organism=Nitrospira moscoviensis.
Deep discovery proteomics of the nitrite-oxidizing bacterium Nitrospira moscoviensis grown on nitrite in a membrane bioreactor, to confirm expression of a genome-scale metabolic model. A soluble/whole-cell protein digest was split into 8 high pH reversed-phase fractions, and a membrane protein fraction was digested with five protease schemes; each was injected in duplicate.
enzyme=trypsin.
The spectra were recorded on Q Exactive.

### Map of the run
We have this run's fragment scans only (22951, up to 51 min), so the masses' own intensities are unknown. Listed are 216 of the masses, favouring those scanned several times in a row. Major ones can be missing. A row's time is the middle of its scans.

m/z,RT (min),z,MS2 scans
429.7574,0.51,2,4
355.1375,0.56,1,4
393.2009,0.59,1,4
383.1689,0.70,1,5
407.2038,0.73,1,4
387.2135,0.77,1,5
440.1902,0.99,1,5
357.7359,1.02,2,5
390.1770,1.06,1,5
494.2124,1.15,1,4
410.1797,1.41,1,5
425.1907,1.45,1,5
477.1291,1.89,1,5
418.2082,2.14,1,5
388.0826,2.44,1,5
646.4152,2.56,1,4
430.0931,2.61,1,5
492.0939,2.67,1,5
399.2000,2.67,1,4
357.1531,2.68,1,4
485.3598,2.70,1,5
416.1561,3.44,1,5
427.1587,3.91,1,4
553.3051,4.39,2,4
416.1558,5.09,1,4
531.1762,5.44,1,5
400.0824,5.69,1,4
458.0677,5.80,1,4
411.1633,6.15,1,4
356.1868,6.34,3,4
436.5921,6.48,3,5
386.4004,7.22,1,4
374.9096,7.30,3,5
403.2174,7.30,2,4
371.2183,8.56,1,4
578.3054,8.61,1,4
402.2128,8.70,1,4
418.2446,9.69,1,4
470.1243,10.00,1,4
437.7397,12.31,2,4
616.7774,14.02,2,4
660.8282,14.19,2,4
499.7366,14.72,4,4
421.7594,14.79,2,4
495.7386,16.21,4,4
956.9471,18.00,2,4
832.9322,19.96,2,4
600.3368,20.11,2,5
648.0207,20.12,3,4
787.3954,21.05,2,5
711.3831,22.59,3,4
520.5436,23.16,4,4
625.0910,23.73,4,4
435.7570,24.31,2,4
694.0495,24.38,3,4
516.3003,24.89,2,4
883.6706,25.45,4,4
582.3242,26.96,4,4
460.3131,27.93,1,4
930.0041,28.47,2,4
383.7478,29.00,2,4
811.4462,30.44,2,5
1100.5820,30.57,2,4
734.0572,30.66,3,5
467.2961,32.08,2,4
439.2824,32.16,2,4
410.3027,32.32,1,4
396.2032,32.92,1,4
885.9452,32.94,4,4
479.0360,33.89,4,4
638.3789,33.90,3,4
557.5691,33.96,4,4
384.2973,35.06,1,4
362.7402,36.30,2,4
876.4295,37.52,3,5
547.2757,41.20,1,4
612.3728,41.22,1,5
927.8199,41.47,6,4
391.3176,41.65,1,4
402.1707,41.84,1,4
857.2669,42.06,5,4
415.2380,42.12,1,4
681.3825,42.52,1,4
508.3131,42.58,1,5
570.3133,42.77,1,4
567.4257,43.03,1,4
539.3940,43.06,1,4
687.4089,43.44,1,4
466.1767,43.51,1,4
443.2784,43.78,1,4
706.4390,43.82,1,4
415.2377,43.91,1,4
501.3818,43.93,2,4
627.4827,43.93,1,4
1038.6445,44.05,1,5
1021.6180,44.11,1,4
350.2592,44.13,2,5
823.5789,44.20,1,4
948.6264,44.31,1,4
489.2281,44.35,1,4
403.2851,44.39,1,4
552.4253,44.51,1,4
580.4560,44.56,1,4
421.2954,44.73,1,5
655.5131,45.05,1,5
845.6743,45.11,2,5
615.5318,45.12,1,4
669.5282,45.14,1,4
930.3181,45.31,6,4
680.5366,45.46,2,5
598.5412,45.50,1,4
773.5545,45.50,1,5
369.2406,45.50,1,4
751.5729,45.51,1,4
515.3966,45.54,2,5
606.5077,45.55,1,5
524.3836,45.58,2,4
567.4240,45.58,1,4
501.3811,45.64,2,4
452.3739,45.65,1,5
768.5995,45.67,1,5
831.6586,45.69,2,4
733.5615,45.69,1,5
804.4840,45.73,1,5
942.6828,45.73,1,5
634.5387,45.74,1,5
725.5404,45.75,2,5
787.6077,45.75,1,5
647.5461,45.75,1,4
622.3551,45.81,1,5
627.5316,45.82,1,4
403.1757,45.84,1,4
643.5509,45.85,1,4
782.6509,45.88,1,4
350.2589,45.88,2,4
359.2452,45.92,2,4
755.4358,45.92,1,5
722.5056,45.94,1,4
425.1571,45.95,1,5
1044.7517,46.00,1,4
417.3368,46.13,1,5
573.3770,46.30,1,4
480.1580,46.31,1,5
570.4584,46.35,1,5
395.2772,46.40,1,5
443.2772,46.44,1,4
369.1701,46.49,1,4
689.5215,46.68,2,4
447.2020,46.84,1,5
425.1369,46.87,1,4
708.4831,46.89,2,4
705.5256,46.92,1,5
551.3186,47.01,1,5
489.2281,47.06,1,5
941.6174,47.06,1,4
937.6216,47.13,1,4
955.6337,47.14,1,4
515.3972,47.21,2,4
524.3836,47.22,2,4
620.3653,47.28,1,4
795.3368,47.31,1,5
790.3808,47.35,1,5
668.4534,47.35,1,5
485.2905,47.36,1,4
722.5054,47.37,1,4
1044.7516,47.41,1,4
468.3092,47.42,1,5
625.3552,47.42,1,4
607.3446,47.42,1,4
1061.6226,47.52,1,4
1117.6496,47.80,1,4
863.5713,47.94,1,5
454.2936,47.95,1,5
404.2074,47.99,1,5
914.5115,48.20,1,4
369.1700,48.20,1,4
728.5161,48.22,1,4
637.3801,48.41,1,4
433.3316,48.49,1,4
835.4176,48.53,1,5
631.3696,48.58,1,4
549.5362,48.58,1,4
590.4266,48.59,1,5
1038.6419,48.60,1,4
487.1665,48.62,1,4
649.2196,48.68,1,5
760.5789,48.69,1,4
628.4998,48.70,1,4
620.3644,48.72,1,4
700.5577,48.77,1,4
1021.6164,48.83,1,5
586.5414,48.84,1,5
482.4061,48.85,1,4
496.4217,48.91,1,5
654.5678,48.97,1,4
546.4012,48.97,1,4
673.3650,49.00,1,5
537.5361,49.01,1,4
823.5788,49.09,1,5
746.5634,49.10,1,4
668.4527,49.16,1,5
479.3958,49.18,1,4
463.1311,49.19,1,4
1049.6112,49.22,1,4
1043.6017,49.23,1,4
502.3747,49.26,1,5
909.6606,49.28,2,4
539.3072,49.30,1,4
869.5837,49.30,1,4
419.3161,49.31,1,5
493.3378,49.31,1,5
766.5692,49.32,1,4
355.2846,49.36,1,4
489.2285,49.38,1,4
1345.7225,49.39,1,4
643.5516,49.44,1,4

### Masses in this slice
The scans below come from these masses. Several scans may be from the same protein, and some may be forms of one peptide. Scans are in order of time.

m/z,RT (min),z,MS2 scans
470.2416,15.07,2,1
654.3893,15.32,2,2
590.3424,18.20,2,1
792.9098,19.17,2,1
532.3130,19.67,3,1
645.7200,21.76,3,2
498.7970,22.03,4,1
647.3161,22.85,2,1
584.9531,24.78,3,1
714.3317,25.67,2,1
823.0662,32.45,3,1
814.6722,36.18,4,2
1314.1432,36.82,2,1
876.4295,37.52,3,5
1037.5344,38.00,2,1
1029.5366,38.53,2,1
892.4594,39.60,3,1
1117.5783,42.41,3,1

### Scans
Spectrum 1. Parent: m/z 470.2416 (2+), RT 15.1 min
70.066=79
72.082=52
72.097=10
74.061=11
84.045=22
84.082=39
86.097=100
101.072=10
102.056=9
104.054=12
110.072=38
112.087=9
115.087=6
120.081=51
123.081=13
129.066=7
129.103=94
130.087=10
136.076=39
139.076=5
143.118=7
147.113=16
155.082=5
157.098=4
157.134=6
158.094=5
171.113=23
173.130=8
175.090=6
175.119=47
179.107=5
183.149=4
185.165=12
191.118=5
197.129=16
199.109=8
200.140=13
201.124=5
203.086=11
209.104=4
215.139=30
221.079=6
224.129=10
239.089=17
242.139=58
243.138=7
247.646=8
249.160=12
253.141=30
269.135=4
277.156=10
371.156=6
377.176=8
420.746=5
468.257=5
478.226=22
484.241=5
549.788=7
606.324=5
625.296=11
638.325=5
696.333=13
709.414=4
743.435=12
Possible sequences:
1. MAVTSFQR, 90%
Protein: Putative Glycogen debranching enzyme (NITMOv2_0997, A0A0K2G9A0)
Labelled peaks: immonium V (72.082) | immonium T (74.061) | immonium Q-NH3 (84.045) | immonium Q (101.072) | immonium M (104.054) | immonium R-NH3 (112.087) | immonium F (120.081) | y1-NH3 (158.094) | a2 (175.090) | y1 (175.119) | b2 (203.086) | y5 (638.325)

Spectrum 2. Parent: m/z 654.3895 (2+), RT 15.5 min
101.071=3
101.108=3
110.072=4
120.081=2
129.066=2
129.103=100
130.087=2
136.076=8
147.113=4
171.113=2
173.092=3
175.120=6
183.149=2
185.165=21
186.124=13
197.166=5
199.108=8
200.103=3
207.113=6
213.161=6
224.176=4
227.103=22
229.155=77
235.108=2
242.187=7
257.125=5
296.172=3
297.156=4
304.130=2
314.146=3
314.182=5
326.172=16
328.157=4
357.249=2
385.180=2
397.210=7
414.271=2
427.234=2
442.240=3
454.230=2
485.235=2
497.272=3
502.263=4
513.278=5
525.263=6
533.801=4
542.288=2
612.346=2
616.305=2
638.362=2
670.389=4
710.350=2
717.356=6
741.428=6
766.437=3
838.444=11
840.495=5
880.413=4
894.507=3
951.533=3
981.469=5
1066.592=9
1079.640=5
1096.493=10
Possible sequences:
1. KLPEVAGAQGKPL, 99%
Protein: Uncharacterized protein (NITMOv2_4475, A0A0K2GIZ3)
Labelled peaks: immonium Q (101.071) | a1 (101.108) | internal AGA (200.103) | b2-H2O (224.176) | y2 (229.155) | b2 (242.187) | internal GAQ (257.125) | internal GAQG (314.146) | internal QGK (314.182) | internal PEV (326.172) | y3 (357.249) | internal PEVA (397.210) | y4 (414.271) | internal PEVAG (454.230) | y11++ (533.801) | y7 (670.389) | y8 (741.428) | y9 (840.495) | b9 (894.507) | b10 (951.533) | y11 (1066.592)

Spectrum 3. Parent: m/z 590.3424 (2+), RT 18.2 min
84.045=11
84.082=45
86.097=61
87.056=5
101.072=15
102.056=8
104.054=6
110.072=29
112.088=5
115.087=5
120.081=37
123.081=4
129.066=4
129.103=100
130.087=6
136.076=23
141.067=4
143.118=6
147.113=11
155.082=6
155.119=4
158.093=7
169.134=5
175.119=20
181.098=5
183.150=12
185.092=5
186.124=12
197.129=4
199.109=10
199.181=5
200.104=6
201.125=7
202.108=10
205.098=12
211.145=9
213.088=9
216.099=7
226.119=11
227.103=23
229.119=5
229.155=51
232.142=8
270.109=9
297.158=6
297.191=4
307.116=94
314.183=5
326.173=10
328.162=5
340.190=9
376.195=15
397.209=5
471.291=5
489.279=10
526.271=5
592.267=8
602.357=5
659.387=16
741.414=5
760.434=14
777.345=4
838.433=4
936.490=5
Possible sequences: unknown

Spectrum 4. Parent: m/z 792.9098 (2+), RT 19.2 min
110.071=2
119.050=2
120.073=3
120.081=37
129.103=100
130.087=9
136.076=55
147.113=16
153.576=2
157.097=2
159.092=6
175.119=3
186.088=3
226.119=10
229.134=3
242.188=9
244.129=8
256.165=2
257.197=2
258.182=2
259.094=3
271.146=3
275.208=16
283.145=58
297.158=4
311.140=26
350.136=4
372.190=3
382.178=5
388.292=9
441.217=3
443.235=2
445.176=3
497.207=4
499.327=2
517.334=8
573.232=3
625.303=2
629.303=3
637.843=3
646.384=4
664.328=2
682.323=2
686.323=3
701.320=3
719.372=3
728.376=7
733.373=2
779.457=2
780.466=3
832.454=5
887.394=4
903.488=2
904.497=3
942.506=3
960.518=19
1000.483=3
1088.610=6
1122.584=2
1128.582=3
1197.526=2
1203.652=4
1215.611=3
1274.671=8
Possible sequences:
1. FYADKGAWEELKK, 99%
Protein: Uncharacterized protein (NITMOv2_4475, A0A0K2GIZ3)
Labelled peaks: immonium F (120.081) | y1-H2O (129.103) | y1-NH3 (130.087) | immonium Y (136.076) | y1 (147.113) | immonium W (159.092) | internal LK (242.188) | internal DK (244.129) | y2-H2O (257.197) | y2-NH3 (258.182) | internal EE (259.094) | y2 (275.208) | a2 (283.145) | b2 (311.140) | internal YAD (350.136) | internal ADKG (372.190) | b3 (382.178) | y3 (388.292) | internal WEE (445.176) | b4 (497.207) | y4-H2O (499.327) | y4 (517.334) | b5 (625.303) | y11++ (637.843) | y5 (646.384) | b6 (682.323) | y12++ (719.372) | y6 (832.454) | y7 (903.488) | y7 13C (904.497) | y8-H2O (942.506) | y8 (960.518) | y9 (1088.610) | b10 (1197.526) | y10 (1203.652) | y11 (1274.671)

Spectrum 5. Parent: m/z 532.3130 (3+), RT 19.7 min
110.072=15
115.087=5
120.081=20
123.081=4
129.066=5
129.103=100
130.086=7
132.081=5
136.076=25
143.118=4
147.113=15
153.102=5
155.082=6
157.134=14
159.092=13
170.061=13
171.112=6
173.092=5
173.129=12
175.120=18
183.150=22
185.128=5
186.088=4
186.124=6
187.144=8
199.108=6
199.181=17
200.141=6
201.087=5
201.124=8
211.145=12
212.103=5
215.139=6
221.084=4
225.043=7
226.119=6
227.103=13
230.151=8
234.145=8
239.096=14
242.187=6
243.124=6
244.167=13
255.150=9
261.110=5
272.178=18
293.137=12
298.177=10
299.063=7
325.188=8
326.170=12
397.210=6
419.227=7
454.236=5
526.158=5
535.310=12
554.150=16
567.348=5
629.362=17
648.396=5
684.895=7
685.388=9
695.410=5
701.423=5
Possible sequences: no peptide assigned

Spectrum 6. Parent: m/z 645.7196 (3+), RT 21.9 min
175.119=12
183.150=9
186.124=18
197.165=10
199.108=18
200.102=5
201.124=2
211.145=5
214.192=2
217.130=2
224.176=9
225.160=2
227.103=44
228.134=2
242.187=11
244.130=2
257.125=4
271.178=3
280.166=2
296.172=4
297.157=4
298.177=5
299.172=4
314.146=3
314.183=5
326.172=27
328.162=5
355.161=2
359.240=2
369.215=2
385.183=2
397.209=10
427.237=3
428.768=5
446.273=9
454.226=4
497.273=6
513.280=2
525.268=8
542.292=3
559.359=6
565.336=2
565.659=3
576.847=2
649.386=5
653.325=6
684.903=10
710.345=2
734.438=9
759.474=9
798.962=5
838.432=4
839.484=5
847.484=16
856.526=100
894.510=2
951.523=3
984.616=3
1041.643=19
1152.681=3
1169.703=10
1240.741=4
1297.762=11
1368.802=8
Compared with scan 2, this peptide measures about 627.37 Da heavier. Recurring here: scan 2's b2, b9 and b10. Shifted by that mass: that scan's y2 to 856.526 (y8 here), y3 to 984.616 (y9 here), y4 to 1041.643 (y10 here), y7 to 1297.762 (y13 here), y8 to 1368.802 (y14 here).
Possible sequences:
1. KLPEVAGAQGKPLSISALR, 99%
Protein: Uncharacterized protein (NITMOv2_4475, A0A0K2GIZ3)
Labelled peaks: y1 (175.119) | internal LP-CO (183.150) | internal GK (186.124) | internal PE-CO (199.108) | internal AQ (200.102) | internal LS (201.124) | internal LP (211.145) | a2 (214.192) | b2-H2O (224.176) | b2-NH3 (225.160) | internal PE (227.103) | internal VAG (228.134) | b2 (242.187) | internal GAQ (257.125) | y2-NH3 (271.178) | internal PLS-H2O (280.166) | internal PLS (298.177) | internal VAGA (299.172) | internal GAQG (314.146) | internal QGK (314.183) | internal PEV (326.172) | internal AGAQ (328.162) | y3 (359.240) | internal PEVA (397.209) | y8++ (428.768) | y4 (446.273) | internal PEVAGA (525.268) | y5 (559.359) | y11-NH3++ (576.847) | y13++ (649.386) | y14++ (684.903) | y15++ (734.438) | y7 (759.474) | y16++ (798.962) | y17++ (847.484) | y8 (856.526) | b9 (894.510) | b10 (951.523) | y9 (984.616) | y10 (1041.643) | y11-NH3 (1152.681) | y11 (1169.703) | y12 (1240.741) | y13 (1297.762) | y14 (1368.802)

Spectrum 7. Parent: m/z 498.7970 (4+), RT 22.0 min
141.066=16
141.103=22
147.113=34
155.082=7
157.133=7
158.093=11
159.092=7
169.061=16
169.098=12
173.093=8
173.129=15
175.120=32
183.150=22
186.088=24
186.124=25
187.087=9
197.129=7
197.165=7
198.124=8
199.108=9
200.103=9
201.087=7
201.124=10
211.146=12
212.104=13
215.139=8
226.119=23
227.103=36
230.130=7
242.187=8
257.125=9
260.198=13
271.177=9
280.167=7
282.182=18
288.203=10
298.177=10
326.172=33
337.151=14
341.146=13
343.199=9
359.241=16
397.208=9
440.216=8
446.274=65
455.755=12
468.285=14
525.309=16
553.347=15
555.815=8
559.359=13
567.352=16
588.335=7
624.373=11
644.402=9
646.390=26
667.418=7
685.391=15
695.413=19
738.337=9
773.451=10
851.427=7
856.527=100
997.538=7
Relative to scan 6, this peptide measures about 57.02 Da heavier. Recurring here: scan 6's y1, y3, y4, y5 and y8.
Possible sequences:
1. [Carbamidomethyl]-KLPEVAGAQGKPLSISALR, 65%
2. K[Carbamidomethyl]LPEVAGAQGKPLSISALR, 10%
Localization is not certain.
Protein: Uncharacterized protein (NITMOv2_4475, A0A0K2GIZ3), if the peptide is right
Labelled peaks for the leading candidate: b2-H2O++ (141.103) | y1-NH3 (158.093) | y1 (175.120) | b1 (186.124) | internal AGA (200.103) | internal GAQ (257.125) | y2-NH3 (271.177) | internal PLS-H2O (280.167) | b2-NH3 (282.182) | y2 (288.203) | internal PLS (298.177) | internal PEV (326.172) | y3 (359.241) | internal PEVA (397.208) | y4 (446.274) | b4 (525.309) | y5 (559.359) | b5 (624.373) | y6 (646.390) | a6 (667.418) | b6 (695.413) | y8 (856.527)

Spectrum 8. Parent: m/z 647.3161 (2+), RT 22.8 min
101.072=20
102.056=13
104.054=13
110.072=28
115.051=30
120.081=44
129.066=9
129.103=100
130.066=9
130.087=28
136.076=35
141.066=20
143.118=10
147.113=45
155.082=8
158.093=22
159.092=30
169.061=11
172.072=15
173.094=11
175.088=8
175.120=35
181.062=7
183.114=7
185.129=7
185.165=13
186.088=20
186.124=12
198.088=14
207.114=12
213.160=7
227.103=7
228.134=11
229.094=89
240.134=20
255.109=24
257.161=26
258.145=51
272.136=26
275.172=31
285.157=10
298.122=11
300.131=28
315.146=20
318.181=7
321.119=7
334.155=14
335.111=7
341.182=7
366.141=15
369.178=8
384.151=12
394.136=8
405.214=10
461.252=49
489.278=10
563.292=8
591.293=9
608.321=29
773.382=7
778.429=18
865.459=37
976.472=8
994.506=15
Possible sequences:
1. GGNAESGLFWQK, 99%
Protein: Uncharacterized protein (NITMOv2_4475, A0A0K2GIZ3)
Labelled peaks: immonium Q (101.072) | immonium E (102.056) | b2 (115.051) | immonium F (120.081) | y1-H2O (129.103) | y1-NH3 (130.087) | y1 (147.113) | internal NA-CO (158.093) | immonium W (159.092) | internal GN (172.072) | internal NA (186.088) | b3 (229.094) | y2-H2O (257.161) | y2-NH3 (258.145) | a4 (272.136) | y2 (275.172) | b4 (300.131) | internal WQ (315.146) | internal GLF (318.181) | internal FW (334.155) | internal SGLF (405.214) | y3 (461.252) | y4-NH3 (591.293) | y4 (608.321) | y6 (778.429) | y7 (865.459) | y8 (994.506)

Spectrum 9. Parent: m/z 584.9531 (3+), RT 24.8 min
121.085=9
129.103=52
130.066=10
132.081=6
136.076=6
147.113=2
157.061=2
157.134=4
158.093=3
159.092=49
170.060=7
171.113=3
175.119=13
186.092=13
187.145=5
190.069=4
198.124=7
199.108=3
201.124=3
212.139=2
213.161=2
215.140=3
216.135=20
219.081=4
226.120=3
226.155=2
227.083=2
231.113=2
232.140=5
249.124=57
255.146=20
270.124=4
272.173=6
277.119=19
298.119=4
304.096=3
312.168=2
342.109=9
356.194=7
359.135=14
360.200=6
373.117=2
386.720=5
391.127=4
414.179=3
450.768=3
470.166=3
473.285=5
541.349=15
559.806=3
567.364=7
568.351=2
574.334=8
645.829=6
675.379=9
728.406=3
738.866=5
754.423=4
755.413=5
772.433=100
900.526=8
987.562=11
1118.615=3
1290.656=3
Possible sequences:
1. FEWGDMSKPTTLQGR, 99%
Protein: Uncharacterized protein (NITMOv2_4475, A0A0K2GIZ3)
Labelled peaks: y1-NH3 (158.093) | immonium W (159.092) | internal PT-CO (171.113) | y1 (175.119) | internal TL-CO (187.145) | internal SK-H2O (198.124) | internal PT (199.108) | internal TL (215.140) | internal SK (216.135) | internal MS (219.081) | internal KP (226.155) | y2 (232.140) | a2 (249.124) | b2 (277.119) | internal GDM (304.096) | internal WGD (359.135) | y3 (360.200) | y7++ (386.720) | internal GDMS (391.127) | y8++ (450.768) | y4 (473.285) | y10++ (559.806) | y5 (574.334) | y12++ (645.829) | y6 (675.379) | y13++ (738.866) | y7-H2O (754.423) | y7-NH3 (755.413) | y7 (772.433) | y8 (900.526) | y9 (987.562) | y12 (1290.656)

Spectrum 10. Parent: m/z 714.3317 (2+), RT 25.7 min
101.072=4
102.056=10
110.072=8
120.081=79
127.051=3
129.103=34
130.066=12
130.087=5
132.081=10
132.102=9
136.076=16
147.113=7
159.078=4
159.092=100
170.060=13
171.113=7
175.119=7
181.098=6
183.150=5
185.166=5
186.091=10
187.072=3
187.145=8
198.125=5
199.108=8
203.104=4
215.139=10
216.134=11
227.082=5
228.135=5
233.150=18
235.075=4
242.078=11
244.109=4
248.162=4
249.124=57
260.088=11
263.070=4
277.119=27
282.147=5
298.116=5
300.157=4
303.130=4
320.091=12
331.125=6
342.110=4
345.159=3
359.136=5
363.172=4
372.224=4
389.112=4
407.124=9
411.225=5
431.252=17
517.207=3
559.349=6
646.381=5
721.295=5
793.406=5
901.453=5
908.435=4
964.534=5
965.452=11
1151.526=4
Possible sequences:
1. FEWGDM[Oxidation]SKPTTL, 99%
Protein: Uncharacterized protein (NITMOv2_4475, A0A0K2GIZ3)
Labelled peaks: immonium E (102.056) | immonium F (120.081) | y1 (132.102) | immonium W (159.092) | internal PT-CO (171.113) | internal PT-H2O (181.098) | internal SK-H2O (198.125) | internal PT (199.108) | internal TT (203.104) | y2-H2O (215.139) | internal SK (216.134) | y2 (233.150) | internal M[Oxidation]S (235.075) | internal WG (244.109) | a2 (249.124) | internal DM[Oxidation] (263.070) | b2 (277.119) | internal PTT-H2O (282.147) | internal PTT (300.157) | internal GDM[Oxidation] (320.091) | internal M[Oxidation]SK-H2O (345.159) | internal WGD (359.136) | internal M[Oxidation]SK (363.172) | internal GDM[Oxidation]S (407.124) | y4 (431.252) | y5 (559.349) | y6 (646.381) | y7 (793.406) | y8 (908.435) | y9 (965.452) | y10 (1151.526)

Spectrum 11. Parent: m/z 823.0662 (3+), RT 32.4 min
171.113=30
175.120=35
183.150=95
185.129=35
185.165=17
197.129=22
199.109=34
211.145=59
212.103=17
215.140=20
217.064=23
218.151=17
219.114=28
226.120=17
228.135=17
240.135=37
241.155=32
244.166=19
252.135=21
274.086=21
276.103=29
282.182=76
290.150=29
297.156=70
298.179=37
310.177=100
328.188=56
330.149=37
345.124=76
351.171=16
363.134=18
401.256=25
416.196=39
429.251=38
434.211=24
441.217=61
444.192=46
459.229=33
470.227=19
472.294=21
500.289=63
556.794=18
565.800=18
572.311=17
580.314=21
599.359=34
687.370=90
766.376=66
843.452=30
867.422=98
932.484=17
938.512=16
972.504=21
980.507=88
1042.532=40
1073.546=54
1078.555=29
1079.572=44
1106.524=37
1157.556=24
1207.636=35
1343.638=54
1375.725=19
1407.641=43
Possible sequences: unassigned

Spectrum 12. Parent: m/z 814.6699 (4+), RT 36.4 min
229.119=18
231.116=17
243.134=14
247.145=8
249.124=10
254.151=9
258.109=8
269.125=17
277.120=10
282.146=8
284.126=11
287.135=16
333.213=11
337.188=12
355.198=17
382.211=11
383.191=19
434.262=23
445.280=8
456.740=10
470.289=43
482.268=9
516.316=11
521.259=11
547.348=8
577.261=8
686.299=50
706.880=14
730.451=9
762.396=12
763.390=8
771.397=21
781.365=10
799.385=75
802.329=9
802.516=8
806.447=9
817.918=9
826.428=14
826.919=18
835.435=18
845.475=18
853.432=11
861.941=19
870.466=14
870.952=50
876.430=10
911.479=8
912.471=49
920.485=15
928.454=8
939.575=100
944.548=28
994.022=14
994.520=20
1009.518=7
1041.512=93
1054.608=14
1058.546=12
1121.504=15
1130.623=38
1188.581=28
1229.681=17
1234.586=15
Possible sequences:
1. EVPPSSTTDLIEFVAQETEQN[Deamidated]HRVITSVK, 98%
Protein: Uncharacterized protein (NITMOv2_4475, A0A0K2GIZ3)
Labelled peaks: b2 (229.119) | internal IE (243.134) | internal FV (247.145) | internal EF-CO (249.124) | internal QE (258.109) | internal EF (277.120) | internal PPS (282.146) | y3 (333.213) | y4 (434.262) | y8++ (470.289) | y5 (547.348) | y12++ (706.880) | y13-H2O++ (762.396) | y13++ (771.397) | b8-H2O (781.365) | b8 (799.385) | y7 (802.516) | y14-H2O++ (826.428) | y14-NH3++ (826.919) | y14++ (835.435) | y22+++ (853.432) | y15-H2O++ (861.941) | y15++ (870.952) | y16-H2O++ (911.479) | y16++ (920.485) | y8 (939.575) | y17++ (994.022) | y17++ 13C (994.520) | y9 (1054.608) | y18++ (1058.546)

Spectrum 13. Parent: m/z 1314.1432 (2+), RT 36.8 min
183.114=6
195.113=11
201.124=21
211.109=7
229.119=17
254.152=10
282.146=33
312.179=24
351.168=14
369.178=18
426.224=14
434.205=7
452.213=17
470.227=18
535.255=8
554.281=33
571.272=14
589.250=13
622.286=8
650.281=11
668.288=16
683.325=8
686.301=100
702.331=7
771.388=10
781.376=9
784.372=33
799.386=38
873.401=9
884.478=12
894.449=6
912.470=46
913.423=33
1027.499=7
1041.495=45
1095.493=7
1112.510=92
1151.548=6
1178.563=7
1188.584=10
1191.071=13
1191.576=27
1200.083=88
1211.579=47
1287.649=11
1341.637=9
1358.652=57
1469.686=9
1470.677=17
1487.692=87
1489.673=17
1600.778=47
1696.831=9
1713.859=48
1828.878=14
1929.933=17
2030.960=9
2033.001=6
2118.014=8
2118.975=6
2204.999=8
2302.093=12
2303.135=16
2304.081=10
Compared with scan 12, the neutral mass is about 628.38 Da lighter. Shared peaks include scan 12's b2 and b8. Moved by the same mass: scan 12's y9 to 426.224 (y3 here).
Possible sequences:
1. EVPPSSTTDLIEFVAQETEQNHR, 99%
Protein: Uncharacterized protein (NITMOv2_4475, A0A0K2GIZ3)
Labelled peaks: internal PP (195.113) | a2 (201.124) | b2-H2O (211.109) | b2 (229.119) | internal PPS (282.146) | y2 (312.179) | internal PPSS (369.178) | y3 (426.224) | internal PPSST (470.227) | y4 (554.281) | internal PPSSTT (571.272) | internal PSSTTD (589.250) | y5 (683.325) | a8 (771.388) | b8-H2O (781.376) | y6 (784.372) | b8 (799.386) | y7 (913.423) | b10 (1027.499) | y9-NH3 (1095.493) | y9 (1112.510) | y20++ (1151.548) | y21-H2O++ (1191.071) | y21-NH3++ (1191.576) | y21++ (1200.083) | y10 (1211.579) | y11-NH3 (1341.637) | y11 (1358.652) | y12-H2O (1469.686) | y12-NH3 (1470.677) | y12 (1487.692) | y13 (1600.778) | b16-H2O (1696.831) | y14 (1713.859) | y15 (1828.878) | y16 (1929.933) | y17 (2030.960) | y18 (2118.014) | y20 (2302.093)

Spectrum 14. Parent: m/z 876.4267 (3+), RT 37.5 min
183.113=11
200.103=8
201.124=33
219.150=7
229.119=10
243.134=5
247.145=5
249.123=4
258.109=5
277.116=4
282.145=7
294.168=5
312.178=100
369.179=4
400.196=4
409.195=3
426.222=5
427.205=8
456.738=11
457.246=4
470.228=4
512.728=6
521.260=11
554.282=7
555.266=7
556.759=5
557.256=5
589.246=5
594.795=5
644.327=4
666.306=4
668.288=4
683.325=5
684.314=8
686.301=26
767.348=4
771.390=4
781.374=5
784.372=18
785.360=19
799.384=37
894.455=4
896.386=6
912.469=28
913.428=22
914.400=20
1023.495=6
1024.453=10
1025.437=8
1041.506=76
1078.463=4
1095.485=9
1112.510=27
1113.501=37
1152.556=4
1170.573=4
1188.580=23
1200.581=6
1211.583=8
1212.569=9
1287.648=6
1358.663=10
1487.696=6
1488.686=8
The same neutral mass as scan 13, in a different charge state. The peaks in common include scan 13's y3, y4, y5, y6, y9, y10, y11 and y12.
Possible sequences:
1. EVPPSSTTDLIEFVAQETEQNHR, 99%
Protein: Uncharacterized protein (NITMOv2_4475, A0A0K2GIZ3)
Labelled peaks: internal AQ (200.103) | a2 (201.124) | internal FV-CO (219.150) | b2 (229.119) | internal IE (243.134) | internal FV (247.145) | internal QE (258.109) | internal PPS (282.145) | y2-H2O (294.168) | y2 (312.178) | internal PPSS (369.179) | y3-NH3 (409.195) | y3 (426.222) | internal PPSST (470.228) | y8-NH3++ (512.728) | y4 (554.282) | y9++ (556.759) | y9++ 13C (557.256) | internal PSSTTD (589.246) | y5 (683.325) | y6-NH3 (767.348) | a8 (771.390) | b8-H2O (781.374) | y6 (784.372) | b8 (799.384) | y8-NH3 (1024.453) | y9-NH3 (1095.485) | y9 (1112.510) | y10 (1211.583) | y11 (1358.663) | y12 (1487.696) | y12 13C (1488.686)

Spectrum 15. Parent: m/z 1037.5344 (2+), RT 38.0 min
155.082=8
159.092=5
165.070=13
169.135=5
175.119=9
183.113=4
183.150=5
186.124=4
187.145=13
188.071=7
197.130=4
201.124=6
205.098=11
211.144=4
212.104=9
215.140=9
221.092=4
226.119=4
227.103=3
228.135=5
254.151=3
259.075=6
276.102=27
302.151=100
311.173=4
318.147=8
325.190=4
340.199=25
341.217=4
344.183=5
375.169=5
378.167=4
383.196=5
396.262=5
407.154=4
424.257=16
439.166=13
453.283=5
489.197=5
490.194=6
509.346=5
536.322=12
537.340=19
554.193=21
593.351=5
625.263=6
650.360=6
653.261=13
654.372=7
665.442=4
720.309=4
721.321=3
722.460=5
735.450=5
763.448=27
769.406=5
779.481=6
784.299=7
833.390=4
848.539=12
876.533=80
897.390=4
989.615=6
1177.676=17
Possible sequences:
1. M[Oxidation]QYDVMIPGGKPVGGLIPW, 90%
Protein: Uncharacterized protein (NITMOv2_4475, A0A0K2GIZ3)
Labelled peaks: immonium W (159.092) | y1 (205.098) | b2-CH4SO (212.104) | internal GGL (228.135) | internal PVG (254.151) | b2-NH3 (259.075) | b2 (276.102) | y2 (302.151) | internal PVGG (311.173) | internal IPGG (325.190) | internal PGGK (340.199) | internal GGLI (341.217) | b3-CH4SO (375.169) | internal YDV (378.167) | internal QYD (407.154) | internal PVGGL (424.257) | b3 (439.166) | b4-CH4SO (490.194) | internal PGGKPV (536.322) | internal PVGGLI (537.340) | b4 (554.193) | a5 (625.263) | b5 (653.261) | b6-CH4SO (720.309) | b6 (784.299) | b7-CH4SO (833.390) | b7 (897.390) | y12 (1177.676)

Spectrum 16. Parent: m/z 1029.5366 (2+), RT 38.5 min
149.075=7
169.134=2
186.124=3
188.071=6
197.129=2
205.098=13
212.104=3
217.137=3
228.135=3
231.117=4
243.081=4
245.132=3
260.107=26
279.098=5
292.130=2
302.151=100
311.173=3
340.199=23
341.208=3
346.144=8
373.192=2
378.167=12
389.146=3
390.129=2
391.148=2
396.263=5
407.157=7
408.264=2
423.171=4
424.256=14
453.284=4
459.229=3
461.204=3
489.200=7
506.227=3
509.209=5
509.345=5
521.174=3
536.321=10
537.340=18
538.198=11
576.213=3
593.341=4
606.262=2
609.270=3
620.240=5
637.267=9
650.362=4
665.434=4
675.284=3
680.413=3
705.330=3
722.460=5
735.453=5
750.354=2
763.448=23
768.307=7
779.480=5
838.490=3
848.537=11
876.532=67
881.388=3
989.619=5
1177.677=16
Compared with scan 15, this peptide measures about 16.00 Da lighter. The peaks in common include scan 15's y1, y2 and y12. Moved by the same mass: that scan's b2 to 260.107, b3 to 423.171, b4 to 538.198, b5 to 637.267, b6 to 768.307.
Possible sequences:
1. MQYDVMIPGGKPVGGLIPW, 99%
Protein: Uncharacterized protein (NITMOv2_4475, A0A0K2GIZ3)
Labelled peaks: y1 (205.098) | internal PGG (212.104) | internal GGL (228.135) | b2-NH3 (243.081) | b2 (260.107) | y2 (302.151) | internal PVGG (311.173) | internal PGGK (340.199) | internal DVM (346.144) | internal YDV (378.167) | internal QYD (407.157) | b3 (423.171) | internal PVGGL (424.256) | internal DVMI (459.229) | internal QYDV (506.227) | internal YDVM (509.209) | b4-NH3 (521.174) | internal PGGKPV (536.321) | internal PVGGLI (537.340) | b4 (538.198) | a5 (609.270) | b5-NH3 (620.240) | b5 (637.267) | b6 (768.307) | y8 (838.490) | b7 (881.388) | y12 (1177.677)

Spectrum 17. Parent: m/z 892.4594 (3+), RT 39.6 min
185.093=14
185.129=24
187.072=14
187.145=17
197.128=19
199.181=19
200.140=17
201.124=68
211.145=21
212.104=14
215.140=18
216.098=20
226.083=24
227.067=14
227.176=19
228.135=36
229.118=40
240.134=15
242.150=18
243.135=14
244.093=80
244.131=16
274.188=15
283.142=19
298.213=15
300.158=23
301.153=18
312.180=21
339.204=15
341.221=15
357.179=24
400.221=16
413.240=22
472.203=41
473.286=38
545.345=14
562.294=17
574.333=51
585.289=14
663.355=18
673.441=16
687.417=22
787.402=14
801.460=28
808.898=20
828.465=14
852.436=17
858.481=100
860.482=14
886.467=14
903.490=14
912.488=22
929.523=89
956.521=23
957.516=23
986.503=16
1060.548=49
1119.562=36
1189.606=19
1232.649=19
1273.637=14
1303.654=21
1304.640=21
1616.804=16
Possible sequences:
1. GVSGVWKELTESVNEMAGNLTAQVR, 99%
Protein: histidine kinase (NITMOv2_2703, A0A0K2GE31)
Labelled peaks: b3 (244.131) | y2 (274.188) | b4-H2O (283.142) | b4 (301.153) | b5 (400.221) | y4 (473.286) | y5 (574.333) | b11-NH3++ (585.289) | y6 (687.417) | y7 (801.460) | y8 (858.481) | parent-H2O+++ (886.467) | y9-NH3 (912.488) | y9 (929.523) | b9 (956.521) | y10 (1060.548) | y11 (1189.606) | b12 (1273.637) | y12 (1303.654)

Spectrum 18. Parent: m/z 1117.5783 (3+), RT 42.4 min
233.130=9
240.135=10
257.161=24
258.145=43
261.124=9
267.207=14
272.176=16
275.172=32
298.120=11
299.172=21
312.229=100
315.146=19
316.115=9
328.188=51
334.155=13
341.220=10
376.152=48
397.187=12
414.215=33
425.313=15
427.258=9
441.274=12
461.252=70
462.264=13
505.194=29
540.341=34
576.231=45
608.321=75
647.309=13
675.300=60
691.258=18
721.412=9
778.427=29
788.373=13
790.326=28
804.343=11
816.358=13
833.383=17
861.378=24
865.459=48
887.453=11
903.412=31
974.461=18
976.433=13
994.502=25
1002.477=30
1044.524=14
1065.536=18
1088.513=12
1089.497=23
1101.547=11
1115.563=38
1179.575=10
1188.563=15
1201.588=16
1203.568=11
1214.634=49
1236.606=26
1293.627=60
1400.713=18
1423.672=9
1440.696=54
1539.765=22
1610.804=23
Relative to scan 8, this peptide measures about 2057.10 Da heavier. The peaks in common include that scan's y2, y3, y4, y6, y7 and y8.
Possible sequences:
1. VIVLDPYDEAVWINIAVFGGNAESGLFWQK, 99%
Protein: Uncharacterized protein (NITMOv2_4475, A0A0K2GIZ3)
Labelled peaks: internal PY-CO (233.130) | y2-H2O (257.161) | y2-NH3 (258.145) | internal PY (261.124) | y2 (275.172) | internal NIA (299.172) | b3 (312.229) | internal WQ (315.146) | internal DEA (316.115) | internal VLD (328.188) | internal FW (334.155) | internal INI (341.220) | internal DPY (376.152) | internal WIN (414.215) | b4 (425.313) | internal IVLD (441.274) | y3 (461.252) | internal PYDE (505.194) | b5 (540.341) | internal PYDEA (576.231) | y4 (608.321) | internal PYDEAV (675.300) | y5 (721.412) | y6 (778.427) | y7 (865.459) | y8 (994.502) | b9 (1044.524) | y9 (1065.536) | b10 (1115.563) | y10 (1179.575) | b11 (1214.634) | y11 (1236.606) | y12 (1293.627) | b12 (1400.713) | y13-NH3 (1423.672) | y13 (1440.696) | y14 (1539.765) | y15 (1610.804)

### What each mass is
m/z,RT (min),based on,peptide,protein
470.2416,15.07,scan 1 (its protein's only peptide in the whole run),MAVTSFQR,Putative Glycogen debranching enzyme (A0A0K2G9A0) (rests on one peptide)
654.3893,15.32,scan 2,KLPEVAGAQGKPL,Uncharacterized protein (A0A0K2GIZ3)
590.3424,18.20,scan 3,unknown,-
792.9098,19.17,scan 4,FYADKGAWEELKK,Uncharacterized protein (A0A0K2GIZ3)
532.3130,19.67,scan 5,unknown,-
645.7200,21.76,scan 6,KLPEVAGAQGKPLSISALR,Uncharacterized protein (A0A0K2GIZ3)
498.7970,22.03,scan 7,[Carbamidomethyl]-KLPEVAGAQGKPLSISALR (uncertain),"Uncharacterized protein (A0A0K2GIZ3), if the peptide is right"
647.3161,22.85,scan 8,GGNAESGLFWQK,Uncharacterized protein (A0A0K2GIZ3)
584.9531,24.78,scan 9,FEWGDMSKPTTLQGR,Uncharacterized protein (A0A0K2GIZ3)
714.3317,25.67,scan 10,FEWGDM[Oxidation]SKPTTL,Uncharacterized protein (A0A0K2GIZ3)
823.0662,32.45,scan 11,unknown,-
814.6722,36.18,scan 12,EVPPSSTTDLIEFVAQETEQN[Deamidated]HRVITSVK,Uncharacterized protein (A0A0K2GIZ3)
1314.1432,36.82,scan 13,EVPPSSTTDLIEFVAQETEQNHR,Uncharacterized protein (A0A0K2GIZ3)
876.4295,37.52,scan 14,EVPPSSTTDLIEFVAQETEQNHR,Uncharacterized protein (A0A0K2GIZ3)
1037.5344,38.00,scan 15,M[Oxidation]QYDVMIPGGKPVGGLIPW,Uncharacterized protein (A0A0K2GIZ3)
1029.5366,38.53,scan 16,MQYDVMIPGGKPVGGLIPW,Uncharacterized protein (A0A0K2GIZ3)
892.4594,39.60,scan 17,GVSGVWKELTESVNEMAGNLTAQVR,histidine kinase (A0A0K2GE31)
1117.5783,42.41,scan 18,VIVLDPYDEAVWINIAVFGGNAESGLFWQK,Uncharacterized protein (A0A0K2GIZ3)

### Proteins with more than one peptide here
- Scans 2, 4, 6, 8, 9, 10, 12, 13, 14, 15, 16 and 18: 10 peptides of Uncharacterized protein (NITMOv2_4475, A0A0K2GIZ3). These scans cover residues 34-78, 87-99, 112-159 and 192-210 of its 218 residues. Scan 7 may belong here too.